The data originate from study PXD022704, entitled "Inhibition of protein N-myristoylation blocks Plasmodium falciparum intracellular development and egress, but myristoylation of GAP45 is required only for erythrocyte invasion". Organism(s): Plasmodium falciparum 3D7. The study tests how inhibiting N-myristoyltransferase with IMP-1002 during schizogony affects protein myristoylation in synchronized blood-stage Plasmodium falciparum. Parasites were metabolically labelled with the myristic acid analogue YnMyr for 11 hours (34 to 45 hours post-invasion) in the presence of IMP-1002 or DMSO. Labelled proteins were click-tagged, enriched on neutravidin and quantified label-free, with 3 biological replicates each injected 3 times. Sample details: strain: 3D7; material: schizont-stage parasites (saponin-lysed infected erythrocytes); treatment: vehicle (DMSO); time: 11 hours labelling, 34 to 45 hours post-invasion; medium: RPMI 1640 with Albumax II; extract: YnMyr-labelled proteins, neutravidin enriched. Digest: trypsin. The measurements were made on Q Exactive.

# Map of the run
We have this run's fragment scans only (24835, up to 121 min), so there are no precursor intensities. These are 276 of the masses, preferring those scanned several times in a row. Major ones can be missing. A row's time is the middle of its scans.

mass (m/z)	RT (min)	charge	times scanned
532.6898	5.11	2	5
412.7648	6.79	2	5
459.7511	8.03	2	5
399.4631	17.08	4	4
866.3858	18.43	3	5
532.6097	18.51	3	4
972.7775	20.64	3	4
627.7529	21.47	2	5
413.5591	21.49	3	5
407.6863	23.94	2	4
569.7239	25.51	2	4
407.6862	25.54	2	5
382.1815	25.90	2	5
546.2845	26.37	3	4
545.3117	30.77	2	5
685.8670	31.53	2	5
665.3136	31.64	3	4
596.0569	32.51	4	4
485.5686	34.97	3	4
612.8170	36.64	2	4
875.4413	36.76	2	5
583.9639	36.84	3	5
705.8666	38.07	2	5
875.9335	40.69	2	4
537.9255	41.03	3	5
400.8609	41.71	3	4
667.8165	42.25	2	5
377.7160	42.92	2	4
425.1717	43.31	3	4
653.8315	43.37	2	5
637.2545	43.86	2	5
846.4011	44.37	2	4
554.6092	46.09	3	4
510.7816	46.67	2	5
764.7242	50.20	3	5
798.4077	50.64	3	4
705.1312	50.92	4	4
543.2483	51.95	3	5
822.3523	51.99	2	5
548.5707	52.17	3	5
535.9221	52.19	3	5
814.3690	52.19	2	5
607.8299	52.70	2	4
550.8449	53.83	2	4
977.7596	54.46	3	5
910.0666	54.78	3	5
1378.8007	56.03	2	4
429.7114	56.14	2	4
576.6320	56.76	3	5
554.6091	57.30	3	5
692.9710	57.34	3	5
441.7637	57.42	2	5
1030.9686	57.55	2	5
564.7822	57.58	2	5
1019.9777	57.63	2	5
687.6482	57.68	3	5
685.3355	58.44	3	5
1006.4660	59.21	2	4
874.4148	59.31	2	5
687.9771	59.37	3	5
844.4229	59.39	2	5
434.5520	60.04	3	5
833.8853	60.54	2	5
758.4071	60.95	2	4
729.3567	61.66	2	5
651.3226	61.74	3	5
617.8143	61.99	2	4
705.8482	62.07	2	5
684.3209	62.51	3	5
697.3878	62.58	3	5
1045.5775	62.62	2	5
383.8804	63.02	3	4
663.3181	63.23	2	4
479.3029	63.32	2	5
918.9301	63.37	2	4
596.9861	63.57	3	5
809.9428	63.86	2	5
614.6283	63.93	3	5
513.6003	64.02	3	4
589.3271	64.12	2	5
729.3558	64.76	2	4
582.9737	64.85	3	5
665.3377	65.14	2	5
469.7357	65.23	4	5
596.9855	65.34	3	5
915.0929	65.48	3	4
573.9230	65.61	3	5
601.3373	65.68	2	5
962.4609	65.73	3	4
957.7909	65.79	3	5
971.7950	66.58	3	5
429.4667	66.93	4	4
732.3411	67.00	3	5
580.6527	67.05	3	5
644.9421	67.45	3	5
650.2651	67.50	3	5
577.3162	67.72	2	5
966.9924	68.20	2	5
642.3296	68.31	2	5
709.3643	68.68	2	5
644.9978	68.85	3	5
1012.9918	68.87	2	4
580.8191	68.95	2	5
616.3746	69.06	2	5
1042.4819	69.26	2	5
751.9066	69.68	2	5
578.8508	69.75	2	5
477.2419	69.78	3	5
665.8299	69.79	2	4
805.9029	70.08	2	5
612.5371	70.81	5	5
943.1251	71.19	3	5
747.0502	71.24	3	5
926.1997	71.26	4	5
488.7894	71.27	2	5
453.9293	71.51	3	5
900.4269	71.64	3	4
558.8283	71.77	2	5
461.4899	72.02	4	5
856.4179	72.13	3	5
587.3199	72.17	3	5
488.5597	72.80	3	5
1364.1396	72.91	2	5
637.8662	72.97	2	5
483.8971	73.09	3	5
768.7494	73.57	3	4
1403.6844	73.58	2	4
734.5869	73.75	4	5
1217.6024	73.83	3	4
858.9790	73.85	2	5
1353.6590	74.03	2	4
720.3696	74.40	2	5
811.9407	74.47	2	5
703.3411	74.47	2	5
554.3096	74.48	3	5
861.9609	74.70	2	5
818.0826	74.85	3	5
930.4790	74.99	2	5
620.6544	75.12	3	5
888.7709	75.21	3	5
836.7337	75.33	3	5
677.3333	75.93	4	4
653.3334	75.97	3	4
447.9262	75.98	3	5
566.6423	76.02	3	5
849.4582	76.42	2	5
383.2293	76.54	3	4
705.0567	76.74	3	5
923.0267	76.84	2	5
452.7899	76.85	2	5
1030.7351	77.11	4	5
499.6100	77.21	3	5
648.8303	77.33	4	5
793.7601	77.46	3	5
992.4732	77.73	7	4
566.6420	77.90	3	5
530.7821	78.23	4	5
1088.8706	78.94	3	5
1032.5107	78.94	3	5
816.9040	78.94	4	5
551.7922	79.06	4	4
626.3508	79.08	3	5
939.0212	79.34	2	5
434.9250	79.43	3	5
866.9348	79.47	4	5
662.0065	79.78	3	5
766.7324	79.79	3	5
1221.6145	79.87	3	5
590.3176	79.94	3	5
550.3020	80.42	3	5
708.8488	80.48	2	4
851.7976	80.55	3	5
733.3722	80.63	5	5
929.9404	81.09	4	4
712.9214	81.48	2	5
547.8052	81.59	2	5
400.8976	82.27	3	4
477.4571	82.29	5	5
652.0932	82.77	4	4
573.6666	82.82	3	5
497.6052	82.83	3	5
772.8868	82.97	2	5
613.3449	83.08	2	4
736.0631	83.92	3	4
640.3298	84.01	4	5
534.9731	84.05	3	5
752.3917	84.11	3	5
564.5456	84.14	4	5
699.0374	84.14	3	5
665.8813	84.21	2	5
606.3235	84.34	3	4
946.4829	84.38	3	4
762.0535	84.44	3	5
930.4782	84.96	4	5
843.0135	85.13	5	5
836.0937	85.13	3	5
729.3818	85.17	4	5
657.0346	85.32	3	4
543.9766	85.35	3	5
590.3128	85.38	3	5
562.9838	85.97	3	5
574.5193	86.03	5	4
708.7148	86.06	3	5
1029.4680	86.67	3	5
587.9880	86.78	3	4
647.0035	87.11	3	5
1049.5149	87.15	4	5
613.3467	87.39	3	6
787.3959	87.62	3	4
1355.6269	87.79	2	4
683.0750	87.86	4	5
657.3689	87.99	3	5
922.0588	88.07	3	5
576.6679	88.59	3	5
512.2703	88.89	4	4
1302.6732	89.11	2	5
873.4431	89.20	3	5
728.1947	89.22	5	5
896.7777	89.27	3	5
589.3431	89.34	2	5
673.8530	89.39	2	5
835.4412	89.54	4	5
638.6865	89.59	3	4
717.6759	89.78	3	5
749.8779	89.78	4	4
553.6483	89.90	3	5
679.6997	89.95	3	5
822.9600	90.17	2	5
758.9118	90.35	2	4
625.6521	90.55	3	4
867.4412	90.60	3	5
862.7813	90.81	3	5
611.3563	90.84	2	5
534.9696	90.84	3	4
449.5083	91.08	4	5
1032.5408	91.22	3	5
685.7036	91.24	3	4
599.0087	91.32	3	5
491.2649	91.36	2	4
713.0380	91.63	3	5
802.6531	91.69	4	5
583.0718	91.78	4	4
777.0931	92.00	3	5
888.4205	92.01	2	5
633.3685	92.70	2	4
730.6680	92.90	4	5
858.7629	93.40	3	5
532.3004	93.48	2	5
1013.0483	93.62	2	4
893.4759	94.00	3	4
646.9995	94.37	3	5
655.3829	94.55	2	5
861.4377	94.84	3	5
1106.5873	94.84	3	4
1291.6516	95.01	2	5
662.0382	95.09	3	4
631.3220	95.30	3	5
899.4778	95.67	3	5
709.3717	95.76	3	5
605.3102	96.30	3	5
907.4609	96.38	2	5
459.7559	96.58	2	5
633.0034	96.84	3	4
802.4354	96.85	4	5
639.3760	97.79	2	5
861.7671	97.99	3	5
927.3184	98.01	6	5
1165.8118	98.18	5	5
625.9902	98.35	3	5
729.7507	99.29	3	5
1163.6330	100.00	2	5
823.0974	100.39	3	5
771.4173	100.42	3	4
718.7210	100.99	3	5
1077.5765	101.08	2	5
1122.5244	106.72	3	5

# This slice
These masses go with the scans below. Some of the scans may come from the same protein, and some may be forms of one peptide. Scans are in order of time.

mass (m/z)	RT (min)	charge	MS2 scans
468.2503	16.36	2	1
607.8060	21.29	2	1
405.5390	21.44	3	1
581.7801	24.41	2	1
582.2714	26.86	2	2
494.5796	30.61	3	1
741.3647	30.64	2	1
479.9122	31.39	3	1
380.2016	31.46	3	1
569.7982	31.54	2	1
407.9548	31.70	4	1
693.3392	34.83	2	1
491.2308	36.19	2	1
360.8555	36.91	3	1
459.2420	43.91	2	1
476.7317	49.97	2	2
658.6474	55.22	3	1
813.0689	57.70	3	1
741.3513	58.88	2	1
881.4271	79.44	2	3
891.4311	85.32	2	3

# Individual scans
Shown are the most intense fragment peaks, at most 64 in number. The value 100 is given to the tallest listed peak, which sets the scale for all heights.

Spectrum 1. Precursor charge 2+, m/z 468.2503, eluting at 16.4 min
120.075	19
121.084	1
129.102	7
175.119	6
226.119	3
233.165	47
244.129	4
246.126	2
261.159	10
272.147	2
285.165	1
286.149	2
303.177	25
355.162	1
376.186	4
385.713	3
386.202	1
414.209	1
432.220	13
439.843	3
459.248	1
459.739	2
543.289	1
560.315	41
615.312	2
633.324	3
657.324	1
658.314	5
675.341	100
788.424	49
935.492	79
Fragment assignments:
m/z 675.341: y5
m/z 935.492: prec
m/z 788.424: y6
m/z 233.165: a2
m/z 560.315: y4
m/z 303.177: y2
m/z 432.220: y3
m/z 261.159: b2
m/z 175.119: y1
m/z 658.314: y5-NH3
m/z 244.129: b4-NH3 2+
m/z 376.186: b3
m/z 633.324: b5
m/z 385.713: y6-H2O 2+
m/z 459.739: prec-NH3 2+
m/z 286.149: y2-NH3
m/z 615.312: b5-H2O
m/z 272.147: y4-NH3 2+
m/z 414.209: y3-H2O
m/z 657.324: y5-H2O
m/z 386.202: y6-NH3 2+
m/z 459.248: prec-H2O 2+
m/z 543.289: y4-NH3
m/z 285.165: y2-H2O
Best match: FLDKEQR, 0.99
Protein: High molecular weight rhoptry protein 3 (RhopH3, Q8I395)

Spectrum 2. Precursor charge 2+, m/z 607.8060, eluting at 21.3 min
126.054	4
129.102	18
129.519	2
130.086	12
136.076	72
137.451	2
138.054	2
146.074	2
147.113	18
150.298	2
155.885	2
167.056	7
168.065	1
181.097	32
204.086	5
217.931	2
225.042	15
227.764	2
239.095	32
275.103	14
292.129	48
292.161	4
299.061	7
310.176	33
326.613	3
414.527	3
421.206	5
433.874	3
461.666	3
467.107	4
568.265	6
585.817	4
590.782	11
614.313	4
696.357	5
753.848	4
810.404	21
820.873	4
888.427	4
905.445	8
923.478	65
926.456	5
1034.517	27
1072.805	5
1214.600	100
Fragment assignments:
m/z 1214.600: prec
m/z 136.076: imm Y
m/z 923.478: y7
m/z 292.129: b2
m/z 310.176: y2
m/z 1034.517: y8-NH3
m/z 810.404: y6
m/z 129.102: y1-H2O
m/z 147.113: y1
m/z 275.103: b2-NH3
m/z 130.086: y1-NH3
m/z 905.445: b7
m/z 568.265: y4
m/z 696.357: y5
m/z 421.206: y3-H2O
m/z 888.427: b7-NH3
Best match: YQLNKEEYK, 0.99
Protein: High molecular weight rhoptry protein 3 (RhopH3, Q8I395)

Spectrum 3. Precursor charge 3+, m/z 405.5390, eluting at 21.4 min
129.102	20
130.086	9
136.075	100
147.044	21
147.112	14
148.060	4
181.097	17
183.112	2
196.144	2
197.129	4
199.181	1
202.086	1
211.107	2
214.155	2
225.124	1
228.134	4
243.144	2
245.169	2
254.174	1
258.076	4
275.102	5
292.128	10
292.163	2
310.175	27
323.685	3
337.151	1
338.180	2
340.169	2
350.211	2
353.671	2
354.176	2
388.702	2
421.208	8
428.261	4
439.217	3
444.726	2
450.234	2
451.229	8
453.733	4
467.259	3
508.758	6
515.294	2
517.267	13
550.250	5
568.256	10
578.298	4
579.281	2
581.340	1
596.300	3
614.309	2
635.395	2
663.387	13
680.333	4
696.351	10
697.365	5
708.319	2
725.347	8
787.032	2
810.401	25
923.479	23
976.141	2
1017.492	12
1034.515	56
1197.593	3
Same neutral mass as scan 2, at another charge and at about the same time. Recurring here: that scan's b2, y1, y2, y4, y5, y6 and y7.
Fragment assignments:
m/z 136.075: imm Y
m/z 1034.515: y8-NH3
m/z 310.175: y2
m/z 810.401: y6
m/z 923.479: y7
m/z 129.102: y1-H2O
m/z 147.112: y1
m/z 517.267: y8-H2O 2+
m/z 292.128: b2
m/z 568.256: y4
m/z 696.351: y5
m/z 130.086: y1-NH3
m/z 421.208: y3-H2O
m/z 275.102: b2-NH3
m/z 550.250: y4-H2O
m/z 228.134: internal-LN
m/z 453.733: y7-NH3 2+
m/z 439.217: y3
m/z 243.144: internal-NK
m/z 211.107: y3-H2O 2+
m/z 292.163: y2-H2O
m/z 340.169: y5-NH3 2+
m/z 388.702: b6 2+
Best match: YQLNKEEYK, 0.99
Protein: High molecular weight rhoptry protein 3 (RhopH3, Q8I395)

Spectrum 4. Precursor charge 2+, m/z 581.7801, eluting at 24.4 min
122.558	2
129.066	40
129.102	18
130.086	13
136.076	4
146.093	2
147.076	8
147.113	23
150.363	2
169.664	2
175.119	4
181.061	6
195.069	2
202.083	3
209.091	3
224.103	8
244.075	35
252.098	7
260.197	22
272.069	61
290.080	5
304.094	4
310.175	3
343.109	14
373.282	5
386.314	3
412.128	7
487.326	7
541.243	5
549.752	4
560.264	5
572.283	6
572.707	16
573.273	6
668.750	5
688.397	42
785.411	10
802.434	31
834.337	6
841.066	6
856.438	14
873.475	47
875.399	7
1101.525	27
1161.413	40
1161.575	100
Fragment assignments:
m/z 272.069: b2-H2O
m/z 873.475: y8
m/z 688.397: y6
m/z 802.434: y7
m/z 147.113: y1
m/z 260.197: y2
m/z 129.102: y1-H2O
m/z 856.438: y8-NH3
m/z 343.109: b3-H2O
m/z 130.086: y1-NH3
m/z 785.411: y7-NH3
m/z 487.326: y4
m/z 573.273: prec-NH3 2+
m/z 290.080: b2
m/z 373.282: y3
m/z 202.083: internal-NS
Best match: EC(cam)ANSNNILK, 0.99
Protein: High molecular weight rhoptry protein 3 (RhopH3, Q8I395)

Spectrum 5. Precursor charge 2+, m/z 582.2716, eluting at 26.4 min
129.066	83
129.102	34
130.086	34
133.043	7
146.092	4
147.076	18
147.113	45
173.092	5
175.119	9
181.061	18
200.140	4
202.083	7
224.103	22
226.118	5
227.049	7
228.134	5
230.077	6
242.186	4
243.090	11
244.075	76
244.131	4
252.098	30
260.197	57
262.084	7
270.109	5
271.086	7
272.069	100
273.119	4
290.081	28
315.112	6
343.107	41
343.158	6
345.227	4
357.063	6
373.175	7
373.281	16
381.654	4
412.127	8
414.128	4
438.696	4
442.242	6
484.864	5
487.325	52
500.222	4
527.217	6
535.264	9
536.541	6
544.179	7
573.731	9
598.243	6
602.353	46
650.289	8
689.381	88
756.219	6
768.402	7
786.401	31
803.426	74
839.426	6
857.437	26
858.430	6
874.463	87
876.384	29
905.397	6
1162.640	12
Against scan 4, the neutral mass is about 0.98 Da heavier. The peaks in common include scan 4's b2, y1, y2, y3 and y4. Shifted by that mass: scan 4's y6 to 689.381, y7 to 803.426, y8 to 874.463.
Fragment assignments:
m/z 272.069: b2-H2O
m/z 689.381: y6
m/z 874.463: y8
m/z 803.426: y7
m/z 260.197: y2
m/z 487.325: y4
m/z 602.353: y5
m/z 147.113: y1
m/z 343.107: b3-H2O
m/z 129.102: y1-H2O
m/z 130.086: y1-NH3
m/z 786.401: y7-NH3
m/z 290.081: b2
m/z 857.437: y8-NH3
m/z 373.281: y3
m/z 262.084: a2
m/z 202.083: internal-NS
m/z 544.179: b5-H2O
m/z 133.043: imm C(cam)
m/z 343.158: internal-N(deam)NI
m/z 230.077: internal-N(deam)N
m/z 228.134: internal-NI
m/z 273.119: internal-ANS
m/z 242.186: y2-H2O
m/z 200.140: internal-NI-CO
Best match: EC(cam)ANSN(deam)NILK, 0.95 / EC(cam)ANSNN(deam)ILK, 0.05
Same sequence; the site is what is uncertain.
Protein: High molecular weight rhoptry protein 3 (RhopH3, Q8I395)

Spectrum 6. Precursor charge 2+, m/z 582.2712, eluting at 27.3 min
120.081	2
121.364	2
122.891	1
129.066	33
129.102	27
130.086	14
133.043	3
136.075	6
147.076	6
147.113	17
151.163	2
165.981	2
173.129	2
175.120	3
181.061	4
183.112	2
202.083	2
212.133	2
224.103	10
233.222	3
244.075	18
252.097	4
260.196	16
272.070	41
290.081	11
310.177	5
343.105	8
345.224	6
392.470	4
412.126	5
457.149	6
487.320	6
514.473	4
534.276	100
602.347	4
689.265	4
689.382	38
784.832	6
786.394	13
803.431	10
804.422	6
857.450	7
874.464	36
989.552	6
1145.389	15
Same precursor as scan 5. Recurring here: that scan's b2, y1, y2, y4, y5, y6, y7 and y8.
Fragment assignments:
m/z 272.070: b2-H2O
m/z 689.382: y6
m/z 874.464: y8
m/z 129.102: y1-H2O
m/z 147.113: y1
m/z 260.196: y2
m/z 130.086: y1-NH3
m/z 786.394: y7-NH3
m/z 290.081: b2
m/z 803.431: y7
m/z 343.105: b3-H2O
m/z 857.450: y8-NH3
m/z 487.320: y4
m/z 457.149: b4-H2O
m/z 602.347: y5
m/z 133.043: imm C(cam)
m/z 202.083: internal-NS
Best match: EC(cam)ANSN(deam)NILK, 0.95
Protein: High molecular weight rhoptry protein 3 (RhopH3, Q8I395)

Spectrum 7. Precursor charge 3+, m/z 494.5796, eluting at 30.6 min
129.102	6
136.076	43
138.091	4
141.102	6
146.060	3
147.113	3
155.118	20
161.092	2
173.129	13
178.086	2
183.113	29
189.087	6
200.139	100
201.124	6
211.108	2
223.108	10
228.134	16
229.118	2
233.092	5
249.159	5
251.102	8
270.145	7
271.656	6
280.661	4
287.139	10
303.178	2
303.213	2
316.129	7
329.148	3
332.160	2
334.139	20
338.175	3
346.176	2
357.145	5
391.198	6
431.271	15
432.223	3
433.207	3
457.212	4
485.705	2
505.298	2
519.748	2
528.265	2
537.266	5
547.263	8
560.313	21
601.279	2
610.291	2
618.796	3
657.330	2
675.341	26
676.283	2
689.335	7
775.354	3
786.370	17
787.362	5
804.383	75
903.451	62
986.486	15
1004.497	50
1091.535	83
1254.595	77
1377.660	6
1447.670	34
Fragment assignments:
m/z 200.139: a2
m/z 1091.535: y9
m/z 1254.595: y10
m/z 804.383: y6
m/z 903.451: y7
m/z 1004.497: y8
m/z 136.076: imm Y
m/z 183.113: internal-TV-H2O
m/z 675.341: y5
m/z 560.313: y4
m/z 786.370: y6-H2O
m/z 228.134: b2
m/z 431.271: y3
m/z 986.486: y8-H2O
m/z 173.129: internal-TV-CO
m/z 223.108: internal-YS-CO
m/z 251.102: internal-YS
m/z 129.102: y1-H2O
m/z 189.087: internal-ST
m/z 391.198: b3
m/z 271.656: y4-H2O 2+
m/z 201.124: internal-TV
m/z 233.092: internal-YS-H2O
m/z 537.266: y9-H2O 2+
m/z 787.362: y6-NH3
m/z 280.661: y4 2+
m/z 618.796: y10-H2O 2+
m/z 147.113: y1
m/z 338.175: y5 2+
m/z 303.213: y2
m/z 657.330: y5-H2O
m/z 211.108: b2-NH3
m/z 161.092: internal-ST-CO
m/z 229.118: internal-VE
Best match: NLYSTVEDEQRK, 0.99
Protein: High molecular weight rhoptry protein 3 (RhopH3, Q8I395)

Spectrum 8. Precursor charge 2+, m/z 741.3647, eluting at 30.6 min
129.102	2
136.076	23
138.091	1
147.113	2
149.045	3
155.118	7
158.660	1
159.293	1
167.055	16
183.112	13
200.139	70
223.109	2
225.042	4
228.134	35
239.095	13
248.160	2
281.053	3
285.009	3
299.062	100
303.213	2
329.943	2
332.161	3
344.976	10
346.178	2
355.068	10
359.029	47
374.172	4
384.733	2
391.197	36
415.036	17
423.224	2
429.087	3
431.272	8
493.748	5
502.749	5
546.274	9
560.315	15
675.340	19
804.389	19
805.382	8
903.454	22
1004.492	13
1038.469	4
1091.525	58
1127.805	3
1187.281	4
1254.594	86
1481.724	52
Same neutral mass as scan 7, at another charge and at about the same time. Shared peaks include that scan's y3, y4, y5, y6, y7, y8, y9 and y10.
Fragment assignments:
m/z 1254.594: y10
m/z 200.139: a2
m/z 1091.525: y9
m/z 1481.724: prec
m/z 391.197: b3
m/z 228.134: b2
m/z 136.076: imm Y
m/z 903.454: y7
m/z 675.340: y5
m/z 804.389: y6
m/z 560.315: y4
m/z 1004.492: y8
m/z 546.274: y9 2+
m/z 431.272: y3
m/z 493.748: y8-H2O 2+
m/z 502.749: y8 2+
m/z 374.172: b3-NH3
m/z 147.113: y1
m/z 303.213: y2
m/z 129.102: y1-H2O
Best match: NLYSTVEDEQRK, 0.99
Protein: High molecular weight rhoptry protein 3 (RhopH3, Q8I395)

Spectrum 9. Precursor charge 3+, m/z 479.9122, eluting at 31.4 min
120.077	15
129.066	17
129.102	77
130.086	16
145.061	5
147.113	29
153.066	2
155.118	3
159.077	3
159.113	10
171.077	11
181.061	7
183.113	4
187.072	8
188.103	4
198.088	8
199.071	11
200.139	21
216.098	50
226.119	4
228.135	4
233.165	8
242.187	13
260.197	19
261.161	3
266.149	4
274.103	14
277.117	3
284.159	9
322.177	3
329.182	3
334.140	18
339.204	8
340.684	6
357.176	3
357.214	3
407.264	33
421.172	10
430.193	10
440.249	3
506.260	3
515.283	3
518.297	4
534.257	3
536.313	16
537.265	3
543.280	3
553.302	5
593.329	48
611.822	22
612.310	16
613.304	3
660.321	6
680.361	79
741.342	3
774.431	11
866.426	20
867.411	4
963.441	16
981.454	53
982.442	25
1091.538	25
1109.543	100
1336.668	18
Fragment assignments:
m/z 1109.543: y10
m/z 680.361: y6
m/z 129.102: y1-H2O
m/z 981.454: y9
m/z 216.098: b2
m/z 593.329: y5
m/z 407.264: y3
m/z 147.113: y1
m/z 1091.538: y10-H2O
m/z 611.822: y11 2+
m/z 200.139: internal-NI-CO
m/z 866.426: y8
m/z 260.197: y2
m/z 334.140: internal-GEF
m/z 1336.668: y12
m/z 963.441: y9-H2O
m/z 536.313: y4
m/z 130.086: y1-NH3
m/z 274.103: internal-GES
m/z 242.187: y2-H2O
m/z 199.071: b2-NH3
m/z 430.193: internal-KDGE
m/z 421.172: internal-SGEF
m/z 187.072: internal-GE
m/z 233.165: internal-FL-CO
m/z 198.088: b2-H2O
m/z 340.684: y6 2+
m/z 660.321: y12-NH3 2+
m/z 145.061: internal-SG
m/z 518.297: y4-H2O
m/z 188.103: a2
m/z 228.135: internal-NI
m/z 357.214: internal-IKD
m/z 440.249: b4-NH3
m/z 329.182: b3
m/z 741.342: b7-NH3
m/z 277.117: internal-EF
m/z 261.161: internal-FL
m/z 159.077: internal-GE-CO
Best match: TNIKDGESGEFLK, 0.99
Protein: High molecular weight rhoptry protein 3 (RhopH3, Q8I395)

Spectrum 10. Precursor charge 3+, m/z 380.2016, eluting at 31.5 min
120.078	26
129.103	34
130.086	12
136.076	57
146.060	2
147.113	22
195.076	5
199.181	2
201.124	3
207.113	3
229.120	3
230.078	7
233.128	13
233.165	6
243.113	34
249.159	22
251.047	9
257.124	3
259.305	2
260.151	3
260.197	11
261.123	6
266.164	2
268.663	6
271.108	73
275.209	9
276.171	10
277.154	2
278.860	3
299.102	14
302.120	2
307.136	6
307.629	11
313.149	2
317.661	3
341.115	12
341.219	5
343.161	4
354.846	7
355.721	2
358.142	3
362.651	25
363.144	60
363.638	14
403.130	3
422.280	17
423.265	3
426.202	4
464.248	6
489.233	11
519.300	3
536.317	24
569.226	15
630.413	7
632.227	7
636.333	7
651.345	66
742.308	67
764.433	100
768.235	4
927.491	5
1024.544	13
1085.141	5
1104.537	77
Fragment assignments:
m/z 764.433: y6
m/z 651.345: y5
m/z 136.076: imm Y
m/z 129.103: y1-H2O
m/z 120.078: imm F
m/z 536.317: y4
m/z 147.113: y1
m/z 422.280: y3
m/z 1024.544: y8
m/z 130.086: y1-NH3
m/z 489.233: internal-PYLD
m/z 275.209: y2
m/z 464.248: y7 2+
m/z 268.663: y4 2+
m/z 927.491: y7
m/z 195.076: b2-NH3
m/z 343.161: internal-LDN
m/z 358.142: b3-NH3
m/z 519.300: y4-NH3
m/z 317.661: y5-NH3 2+
m/z 260.151: y4-NH3 2+
Best match: NPYLDNFKK, 0.99
Protein: High molecular weight rhoptry protein 3 (RhopH3, Q8I395)

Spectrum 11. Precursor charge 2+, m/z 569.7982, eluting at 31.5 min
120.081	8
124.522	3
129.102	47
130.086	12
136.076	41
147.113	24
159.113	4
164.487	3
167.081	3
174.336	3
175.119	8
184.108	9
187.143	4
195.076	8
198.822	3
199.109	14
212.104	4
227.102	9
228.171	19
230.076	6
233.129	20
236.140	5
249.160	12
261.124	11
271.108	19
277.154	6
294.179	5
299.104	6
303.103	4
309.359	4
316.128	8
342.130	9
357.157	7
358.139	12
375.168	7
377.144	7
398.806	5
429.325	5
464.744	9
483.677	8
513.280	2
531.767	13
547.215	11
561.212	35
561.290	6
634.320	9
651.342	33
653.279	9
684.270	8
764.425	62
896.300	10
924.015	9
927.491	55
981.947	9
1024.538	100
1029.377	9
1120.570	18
The same neutral mass as scan 10, at another charge and at about the same time. The peaks in common include scan 10's y1, y5, y6, y7 and y8.
Fragment assignments:
m/z 1024.538: y8
m/z 764.425: y6
m/z 927.491: y7
m/z 129.102: y1-H2O
m/z 136.076: imm Y
m/z 651.342: y5
m/z 147.113: y1
m/z 233.129: internal-PY-CO
m/z 358.139: b3-NH3
m/z 249.160: internal-YL-CO
m/z 130.086: y1-NH3
m/z 261.124: internal-PY
m/z 634.320: y5-NH3
m/z 184.108: a2
m/z 195.076: b2-NH3
m/z 120.081: imm F
m/z 377.144: internal-DNF
m/z 375.168: b3
m/z 357.157: b3-H2O
m/z 277.154: internal-YL
m/z 230.076: internal-DN
m/z 561.290: prec-NH3 2+
m/z 212.104: b2
Best match: NPYLDNFKK, 0.98
Protein: High molecular weight rhoptry protein 3 (RhopH3, Q8I395)

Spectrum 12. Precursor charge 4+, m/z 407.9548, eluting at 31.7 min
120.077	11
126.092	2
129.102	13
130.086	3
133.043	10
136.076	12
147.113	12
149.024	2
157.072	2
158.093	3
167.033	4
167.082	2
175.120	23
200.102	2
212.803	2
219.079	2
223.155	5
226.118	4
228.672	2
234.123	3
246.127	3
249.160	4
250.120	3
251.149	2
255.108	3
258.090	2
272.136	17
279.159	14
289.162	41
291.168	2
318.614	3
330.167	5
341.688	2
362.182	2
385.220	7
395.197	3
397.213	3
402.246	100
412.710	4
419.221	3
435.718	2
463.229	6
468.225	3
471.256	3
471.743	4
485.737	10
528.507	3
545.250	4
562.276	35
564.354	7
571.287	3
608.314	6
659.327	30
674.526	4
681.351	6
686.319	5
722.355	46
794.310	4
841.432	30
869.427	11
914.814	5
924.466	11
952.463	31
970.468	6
Fragment assignments:
m/z 402.246: y3
m/z 722.355: b6
m/z 289.162: y2
m/z 562.276: y4
m/z 952.463: b8-H2O
m/z 659.327: y5
m/z 841.432: a7
m/z 175.120: y1
m/z 272.136: y2-NH3
m/z 869.427: b7
m/z 133.043: imm C(cam)
m/z 485.737: b8 2+
m/z 385.220: y3-NH3
m/z 970.468: b8
m/z 608.314: b5
m/z 223.155: internal-IH-CO
m/z 330.167: y5 2+
m/z 226.118: b2-H2O
m/z 545.250: y4-NH3
m/z 471.256: b4
m/z 158.093: y1-NH3
m/z 251.149: internal-IH
m/z 258.090: internal-PC(cam)
Best match: DKNIHNFTPC(cam)LNR, 0.98
Protein: High molecular weight rhoptry protein 3 (RhopH3, Q8I395)

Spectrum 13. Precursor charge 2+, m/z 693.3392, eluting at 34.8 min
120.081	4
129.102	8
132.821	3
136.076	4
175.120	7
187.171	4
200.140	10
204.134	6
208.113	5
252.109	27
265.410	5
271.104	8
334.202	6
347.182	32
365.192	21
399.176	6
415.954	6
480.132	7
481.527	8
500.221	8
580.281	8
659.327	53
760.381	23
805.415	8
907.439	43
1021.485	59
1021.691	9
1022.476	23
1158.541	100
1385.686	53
Relative to scan 12, the neutral mass is about 243.13 Da lighter. Shared peaks include scan 12's y1 and y5. Shifted by that mass: scan 12's b5 to 365.192 (b3 here).
Fragment assignments:
m/z 1158.541: y9
m/z 1021.485: y8
m/z 659.327: y5
m/z 907.439: y7
m/z 347.182: b3-H2O
m/z 252.109: internal-HN
m/z 760.381: y6
m/z 365.192: b3
m/z 200.140: a2
m/z 500.221: internal-HNFT
m/z 175.120: y1
m/z 399.176: internal-HNF
m/z 120.081: imm F
Best match: NIHNFTPC(cam)LNR, 0.99
Protein: High molecular weight rhoptry protein 3 (RhopH3, Q8I395)

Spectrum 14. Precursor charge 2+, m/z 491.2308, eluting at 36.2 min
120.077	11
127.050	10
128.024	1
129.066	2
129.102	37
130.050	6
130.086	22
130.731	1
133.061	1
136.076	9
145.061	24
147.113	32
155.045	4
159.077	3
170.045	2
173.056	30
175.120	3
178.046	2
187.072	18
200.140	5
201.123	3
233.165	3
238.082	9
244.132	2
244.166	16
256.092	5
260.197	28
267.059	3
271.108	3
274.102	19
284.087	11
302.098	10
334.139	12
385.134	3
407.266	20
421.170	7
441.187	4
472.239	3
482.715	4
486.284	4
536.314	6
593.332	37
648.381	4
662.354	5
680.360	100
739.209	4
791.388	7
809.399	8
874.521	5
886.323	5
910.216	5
Compared with scan 9, this peptide measures about 456.27 Da lighter. The peaks in common include that scan's y1, y2, y3, y4, y5 and y6.
Fragment assignments:
m/z 680.360: y6
m/z 129.102: y1-H2O
m/z 593.332: y5
m/z 147.113: y1
m/z 173.056: b2
m/z 260.197: y2
m/z 145.061: a2
m/z 130.086: y1-NH3
m/z 407.266: y3
m/z 274.102: a3
m/z 187.072: internal-GE
m/z 334.139: internal-GEF
m/z 284.087: b3-H2O
m/z 302.098: b3
m/z 809.399: y7
m/z 421.170: internal-SGEF
m/z 791.388: y7-H2O
m/z 536.314: y4
m/z 662.354: y6-H2O
m/z 482.715: prec-NH3 2+
m/z 155.045: b2-H2O
m/z 159.077: internal-GE-CO
Best match: DGESGEFLK, 0.99
Protein: High molecular weight rhoptry protein 3 (RhopH3, Q8I395)

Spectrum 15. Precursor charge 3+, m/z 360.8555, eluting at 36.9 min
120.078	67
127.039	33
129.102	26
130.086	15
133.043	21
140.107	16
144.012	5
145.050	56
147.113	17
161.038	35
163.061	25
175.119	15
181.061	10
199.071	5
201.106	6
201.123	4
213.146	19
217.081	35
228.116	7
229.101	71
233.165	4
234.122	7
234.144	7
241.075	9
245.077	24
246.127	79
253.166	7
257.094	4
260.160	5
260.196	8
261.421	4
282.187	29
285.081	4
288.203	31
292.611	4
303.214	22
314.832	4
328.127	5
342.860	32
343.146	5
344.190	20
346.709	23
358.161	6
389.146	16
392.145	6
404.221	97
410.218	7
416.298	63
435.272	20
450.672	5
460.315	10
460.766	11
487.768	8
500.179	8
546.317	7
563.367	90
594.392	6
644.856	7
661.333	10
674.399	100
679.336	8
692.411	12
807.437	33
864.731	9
Fragment assignments:
m/z 674.399: y5-H2O
m/z 404.221: y6 2+
m/z 563.367: y4
m/z 246.127: a2
m/z 416.298: y3
m/z 217.081: internal-DE-CO
m/z 807.437: y6
m/z 282.187: y4 2+
m/z 129.102: y1-H2O
m/z 245.077: internal-DE
m/z 346.709: y5 2+
m/z 303.214: y2
m/z 133.043: a1
m/z 147.113: y1
m/z 389.146: b3
m/z 130.086: y1-NH3
m/z 692.411: y5
m/z 460.766: y7 2+
m/z 500.179: b4-H2O
m/z 392.145: internal-DEF
m/z 358.161: internal-IDE
Best match: C(cam)IDEFLRK, 0.99
Protein: High molecular weight rhoptry protein 3 (RhopH3, Q8I395)

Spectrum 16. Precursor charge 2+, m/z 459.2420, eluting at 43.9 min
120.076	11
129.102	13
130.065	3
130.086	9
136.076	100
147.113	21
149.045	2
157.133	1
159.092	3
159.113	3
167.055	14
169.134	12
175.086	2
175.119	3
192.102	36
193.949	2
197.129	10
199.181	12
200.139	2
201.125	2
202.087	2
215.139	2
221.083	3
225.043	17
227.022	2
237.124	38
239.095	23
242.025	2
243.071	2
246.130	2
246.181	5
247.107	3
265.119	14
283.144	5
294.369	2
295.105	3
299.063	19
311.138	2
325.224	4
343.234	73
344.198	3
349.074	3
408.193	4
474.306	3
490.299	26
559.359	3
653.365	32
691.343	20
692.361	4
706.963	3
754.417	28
Fragment assignments:
m/z 136.076: imm Y
m/z 343.234: y3
m/z 237.124: a2
m/z 653.365: y5
m/z 754.417: y6
m/z 490.299: y4
m/z 147.113: y1
m/z 265.119: b2
m/z 129.102: y1-H2O
m/z 169.134: internal-PV-CO
m/z 197.129: internal-PV
m/z 130.086: y1-NH3
m/z 283.144: internal-YF-CO
m/z 246.181: y2
m/z 325.224: y3-H2O
m/z 408.193: internal-YFP
m/z 344.198: internal-FPV
m/z 247.107: b2-H2O
m/z 311.138: internal-YF
Best match: YTYFPVK, 0.99
Protein: High molecular weight rhoptry protein 3 (RhopH3, Q8I395)

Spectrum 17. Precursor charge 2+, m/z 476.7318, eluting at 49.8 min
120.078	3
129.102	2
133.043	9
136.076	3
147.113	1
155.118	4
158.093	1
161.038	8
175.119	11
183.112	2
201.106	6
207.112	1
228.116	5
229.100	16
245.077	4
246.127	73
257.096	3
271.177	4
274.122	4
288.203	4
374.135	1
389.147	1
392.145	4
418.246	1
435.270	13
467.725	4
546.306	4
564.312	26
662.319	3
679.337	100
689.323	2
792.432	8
Against scan 15, this peptide measures about 128.10 Da lighter. Shared peaks include scan 15's b3. Moved by the same mass: scan 15's y2 to 175.119 (y1 here), y3 to 288.203 (y2 here), y4 to 435.270 (y3 here), y5 to 564.312 (y4 here), y6 to 679.337 (y5 here).
Fragment assignments:
m/z 679.337: y5
m/z 246.127: a2
m/z 564.312: y4
m/z 435.270: y3
m/z 175.119: y1
m/z 133.043: a1
m/z 792.432: y6
m/z 467.725: prec-H2O 2+
m/z 546.306: y4-H2O
m/z 274.122: b2
m/z 288.203: y2
m/z 245.077: internal-DE
m/z 392.145: internal-DEF
m/z 271.177: y2-NH3
m/z 662.319: y5-NH3
m/z 120.078: imm F
m/z 389.147: b3
m/z 418.246: y3-NH3
m/z 374.135: internal-DEF-H2O
m/z 158.093: y1-NH3
Best match: C(cam)IDEFLR, 0.99
Protein: High molecular weight rhoptry protein 3 (RhopH3, Q8I395)

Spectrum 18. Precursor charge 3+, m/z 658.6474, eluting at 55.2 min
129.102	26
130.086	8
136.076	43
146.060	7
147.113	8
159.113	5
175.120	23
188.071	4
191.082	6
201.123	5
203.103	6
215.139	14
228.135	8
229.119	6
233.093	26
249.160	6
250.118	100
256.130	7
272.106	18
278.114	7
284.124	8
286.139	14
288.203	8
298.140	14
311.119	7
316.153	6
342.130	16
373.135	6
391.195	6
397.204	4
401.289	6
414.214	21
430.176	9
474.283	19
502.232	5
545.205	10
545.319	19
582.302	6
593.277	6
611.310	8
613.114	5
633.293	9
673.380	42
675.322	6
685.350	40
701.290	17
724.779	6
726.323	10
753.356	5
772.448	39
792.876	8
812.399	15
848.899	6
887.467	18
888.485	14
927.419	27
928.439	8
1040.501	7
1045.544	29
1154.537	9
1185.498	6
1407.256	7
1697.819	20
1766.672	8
Fragment assignments:
m/z 250.118: a2
m/z 136.076: imm Y
m/z 927.419: y7
m/z 129.102: y1-H2O
m/z 812.399: y6
m/z 633.293: y10-NH3 2+
m/z 1154.537: y9
m/z 147.113: y1
m/z 130.086: y1-NH3
m/z 1040.501: y8
m/z 278.114: b2
m/z 582.302: y4
m/z 848.899: y14 2+
m/z 391.195: b3
Best match: NYLDSVQNLDTEC(cam)FKK, 0.99
Protein: High molecular weight rhoptry protein 3 (RhopH3, Q8I395)

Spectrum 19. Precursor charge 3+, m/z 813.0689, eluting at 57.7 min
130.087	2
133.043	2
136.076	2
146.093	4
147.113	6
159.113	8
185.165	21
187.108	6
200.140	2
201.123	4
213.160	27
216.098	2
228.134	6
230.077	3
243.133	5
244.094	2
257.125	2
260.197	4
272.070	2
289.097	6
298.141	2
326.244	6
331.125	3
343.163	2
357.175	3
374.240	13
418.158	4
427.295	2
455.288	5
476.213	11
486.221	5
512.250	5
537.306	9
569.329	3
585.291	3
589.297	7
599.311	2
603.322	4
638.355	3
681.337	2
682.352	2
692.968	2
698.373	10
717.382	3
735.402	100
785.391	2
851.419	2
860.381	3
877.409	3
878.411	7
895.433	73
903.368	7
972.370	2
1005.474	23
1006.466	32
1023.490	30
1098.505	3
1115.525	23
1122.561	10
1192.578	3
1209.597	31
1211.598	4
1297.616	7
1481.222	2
Fragment assignments:
m/z 735.402: y6
m/z 895.433: y7
m/z 1006.466: y8-NH3
m/z 1209.597: y10
m/z 1023.490: y8
m/z 213.160: b2
m/z 1115.525: b10
m/z 1005.474: y8-H2O
m/z 185.165: a2
m/z 374.240: y3
m/z 476.213: internal-PTYN
m/z 698.373: b6
m/z 1122.561: y9
m/z 537.306: y4
m/z 159.113: internal-SV-CO
m/z 878.411: y7-NH3
m/z 1297.616: b12-H2O
m/z 589.297: internal-PTYNI
m/z 147.113: y1
m/z 228.134: internal-VQ
m/z 326.244: b3
m/z 187.108: internal-SV
m/z 289.097: internal-QC(cam)
m/z 512.250: y8 2+
m/z 455.288: b4
m/z 486.221: internal-IENE
m/z 243.133: internal-IE
m/z 260.197: y2
m/z 418.158: internal-STND
m/z 201.123: internal-IS
m/z 331.125: internal-NES
m/z 230.077: internal-ND
m/z 638.355: y5
m/z 1192.578: y10-NH3
m/z 357.175: internal-IEN
m/z 569.329: b5
m/z 1098.505: b10-NH3
m/z 200.140: internal-VQ-CO
m/z 343.163: internal-NDI
m/z 244.094: internal-EN
m/z 136.076: imm Y
m/z 216.098: internal-TN
m/z 133.043: imm C(cam)
m/z 130.087: y1-NH3
Best match: VIIENESTNDISVQC(cam)PTYNIK, 0.99
Protein: High molecular weight rhoptry protein 3 (RhopH3, Q8I395)

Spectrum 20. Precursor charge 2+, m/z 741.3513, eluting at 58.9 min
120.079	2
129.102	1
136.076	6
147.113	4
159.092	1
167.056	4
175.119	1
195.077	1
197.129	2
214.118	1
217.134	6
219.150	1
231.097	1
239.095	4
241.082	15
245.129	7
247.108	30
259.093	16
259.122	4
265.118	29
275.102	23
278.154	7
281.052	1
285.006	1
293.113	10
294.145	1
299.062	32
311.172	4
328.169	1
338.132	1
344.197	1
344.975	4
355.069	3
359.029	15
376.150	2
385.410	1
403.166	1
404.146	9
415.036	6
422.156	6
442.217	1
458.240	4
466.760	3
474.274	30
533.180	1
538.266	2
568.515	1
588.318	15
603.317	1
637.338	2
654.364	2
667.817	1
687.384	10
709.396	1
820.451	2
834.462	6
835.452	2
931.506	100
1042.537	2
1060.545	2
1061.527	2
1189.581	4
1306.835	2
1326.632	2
Fragment assignments:
m/z 931.506: y8
m/z 474.274: y4
m/z 265.118: a2
m/z 275.102: b2-H2O
m/z 259.093: internal-EE
m/z 241.082: internal-EE-H2O
m/z 588.318: y5
m/z 687.384: y6
m/z 293.113: b2
m/z 404.146: b3-H2O
m/z 278.154: y2
m/z 245.129: internal-PF
m/z 217.134: internal-PF-CO
m/z 136.076: imm Y
m/z 834.462: y7
m/z 422.156: b3
m/z 458.240: internal-PFVN
m/z 1189.581: y10
m/z 311.172: internal-VNP
m/z 147.113: y1
m/z 654.364: internal-PFVNPV
m/z 120.079: imm F
m/z 1060.545: y9
m/z 197.129: internal-PV
m/z 1042.537: y9-H2O
m/z 129.102: y1-H2O
m/z 344.197: y6 2+
m/z 328.169: internal-PVM
m/z 231.097: internal-EE-CO
m/z 214.118: internal-VN
Best match: EYEEPFVNPVMK, 0.99
Protein: High molecular weight rhoptry protein 3 (RhopH3, Q8I395)

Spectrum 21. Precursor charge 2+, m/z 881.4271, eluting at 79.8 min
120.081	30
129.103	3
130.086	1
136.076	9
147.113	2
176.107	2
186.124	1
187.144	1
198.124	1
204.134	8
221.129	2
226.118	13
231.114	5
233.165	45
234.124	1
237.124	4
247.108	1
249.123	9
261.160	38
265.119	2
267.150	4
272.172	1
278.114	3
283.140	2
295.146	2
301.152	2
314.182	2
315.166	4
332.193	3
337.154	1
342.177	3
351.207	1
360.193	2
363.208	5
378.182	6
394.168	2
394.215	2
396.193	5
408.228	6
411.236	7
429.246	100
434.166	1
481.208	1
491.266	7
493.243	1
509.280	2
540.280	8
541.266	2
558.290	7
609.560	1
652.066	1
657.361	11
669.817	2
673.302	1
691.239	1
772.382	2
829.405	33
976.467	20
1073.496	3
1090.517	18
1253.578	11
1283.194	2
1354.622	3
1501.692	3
Fragment assignments:
m/z 429.246: y4
m/z 233.165: a2
m/z 261.160: b2
m/z 829.405: y8
m/z 120.081: imm F
m/z 976.467: y9
m/z 1090.517: y10
m/z 226.118: internal-PQ
m/z 1253.578: y11
m/z 657.361: y6
m/z 249.123: internal-FT
m/z 136.076: imm Y
m/z 540.280: y5-H2O
m/z 204.134: y2
m/z 411.236: y4-H2O
m/z 558.290: y5
m/z 491.266: b4-H2O
m/z 378.182: y7-NH3 2+
m/z 408.228: b3
m/z 396.193: internal-FFT
m/z 231.114: internal-FT-H2O
m/z 267.150: internal-FF-CO
m/z 237.124: internal-TY-CO
m/z 315.166: y3-NH3
m/z 278.114: internal-YN
m/z 1354.622: y12
m/z 129.103: y1-H2O
m/z 332.193: y3
m/z 1501.692: y13
m/z 1073.496: y10-NH3
m/z 772.382: y7
m/z 314.182: y3-H2O
m/z 265.119: internal-TY
m/z 283.140: internal-PQG
m/z 295.146: internal-FF
m/z 509.280: b4
m/z 221.129: internal-FT-CO
m/z 541.266: y5-NH3
m/z 147.113: y1
m/z 247.108: internal-TY-H2O
m/z 186.124: y2-H2O
m/z 434.166: internal-NFGD
m/z 198.124: internal-PQ-CO
m/z 130.086: y1-NH3
Best match: LFFTYNFGDVEPQGK, 0.99
Protein: High molecular weight rhoptry protein 3 (RhopH3, Q8I395)

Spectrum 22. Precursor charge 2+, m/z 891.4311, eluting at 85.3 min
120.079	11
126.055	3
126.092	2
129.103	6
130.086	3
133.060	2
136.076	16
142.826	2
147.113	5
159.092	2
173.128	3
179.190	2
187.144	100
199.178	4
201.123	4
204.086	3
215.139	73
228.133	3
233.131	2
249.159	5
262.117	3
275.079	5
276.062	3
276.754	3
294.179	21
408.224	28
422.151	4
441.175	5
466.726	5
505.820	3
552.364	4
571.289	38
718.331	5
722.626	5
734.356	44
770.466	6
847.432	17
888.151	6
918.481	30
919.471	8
Fragment assignments:
m/z 187.144: a2
m/z 215.139: b2
m/z 734.356: y5
m/z 571.289: y4
m/z 918.481: y7
m/z 408.224: y3
m/z 294.179: y2
m/z 847.432: y6
m/z 136.076: imm Y
m/z 120.079: imm F
m/z 129.103: y1-H2O
m/z 441.175: internal-YYN
m/z 147.113: y1
m/z 275.079: internal-C(cam)N
m/z 422.151: internal-C(cam)NF
m/z 262.117: internal-NF
m/z 130.086: y1-NH3
Best match: TLLDC(cam)NFALYYNFK, 0.99
Protein: High molecular weight rhoptry protein 3 (RhopH3, Q8I395)

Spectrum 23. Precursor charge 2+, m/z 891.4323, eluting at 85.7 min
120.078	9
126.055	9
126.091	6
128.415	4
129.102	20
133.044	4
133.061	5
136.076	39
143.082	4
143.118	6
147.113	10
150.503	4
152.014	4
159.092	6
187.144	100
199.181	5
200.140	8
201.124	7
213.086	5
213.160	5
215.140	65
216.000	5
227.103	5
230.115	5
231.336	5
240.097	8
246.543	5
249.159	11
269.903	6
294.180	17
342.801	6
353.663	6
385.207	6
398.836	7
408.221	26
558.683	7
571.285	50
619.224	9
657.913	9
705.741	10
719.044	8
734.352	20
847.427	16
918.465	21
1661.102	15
Same precursor as scan 22 and at about the same time. Shared peaks include scan 22's b2, y1, y2, y3, y4, y5, y6 and y7.
Fragment assignments:
m/z 187.144: a2
m/z 215.140: b2
m/z 571.285: y4
m/z 136.076: imm Y
m/z 408.221: y3
m/z 918.465: y7
m/z 734.352: y5
m/z 129.102: y1-H2O
m/z 294.180: y2
m/z 847.427: y6
m/z 147.113: y1
m/z 120.078: imm F
m/z 133.044: imm C(cam)
Best match: TLLDC(cam)NFALYYNFK, 0.99
Protein: High molecular weight rhoptry protein 3 (RhopH3, Q8I395)

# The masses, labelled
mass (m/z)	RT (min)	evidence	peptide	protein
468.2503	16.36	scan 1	FLDKEQR	RhopH3
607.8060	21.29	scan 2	YQLNKEEYK	RhopH3
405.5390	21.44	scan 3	YQLNKEEYK	RhopH3
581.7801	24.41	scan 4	EC(cam)ANSNNILK	RhopH3
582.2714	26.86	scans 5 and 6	EC(cam)ANSN(deam)NILK	RhopH3
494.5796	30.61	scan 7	NLYSTVEDEQRK	RhopH3
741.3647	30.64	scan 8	NLYSTVEDEQRK	RhopH3
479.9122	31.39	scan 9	TNIKDGESGEFLK	RhopH3
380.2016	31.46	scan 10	NPYLDNFKK	RhopH3
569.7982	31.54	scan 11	NPYLDNFKK	RhopH3
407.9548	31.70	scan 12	DKNIHNFTPC(cam)LNR	RhopH3
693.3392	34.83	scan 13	NIHNFTPC(cam)LNR	RhopH3
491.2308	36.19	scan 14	DGESGEFLK	RhopH3
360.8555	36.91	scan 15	C(cam)IDEFLRK	RhopH3
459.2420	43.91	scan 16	YTYFPVK	RhopH3
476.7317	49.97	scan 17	C(cam)IDEFLR	RhopH3
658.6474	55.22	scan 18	NYLDSVQNLDTEC(cam)FKK	RhopH3
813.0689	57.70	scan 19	VIIENESTNDISVQC(cam)PTYNIK	RhopH3
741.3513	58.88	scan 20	EYEEPFVNPVMK	RhopH3
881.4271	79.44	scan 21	LFFTYNFGDVEPQGK	RhopH3
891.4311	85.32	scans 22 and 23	TLLDC(cam)NFALYYNFK	RhopH3

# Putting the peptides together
- Scans 1, 2, 3, 4, 5, 6, 7, 8, 9, 10, 11, 12, 13, 14, 15, 16, 17, 18, 19, 20, 21, 22 and 23: 17 peptides of High molecular weight rhoptry protein 3 (RhopH3, Q8I395). These scans cover residues 38-51, 90-102, 111-151, 165-186, 201-212, 217-237, 243-260, 288-296 and 324-339 of its 897 residues.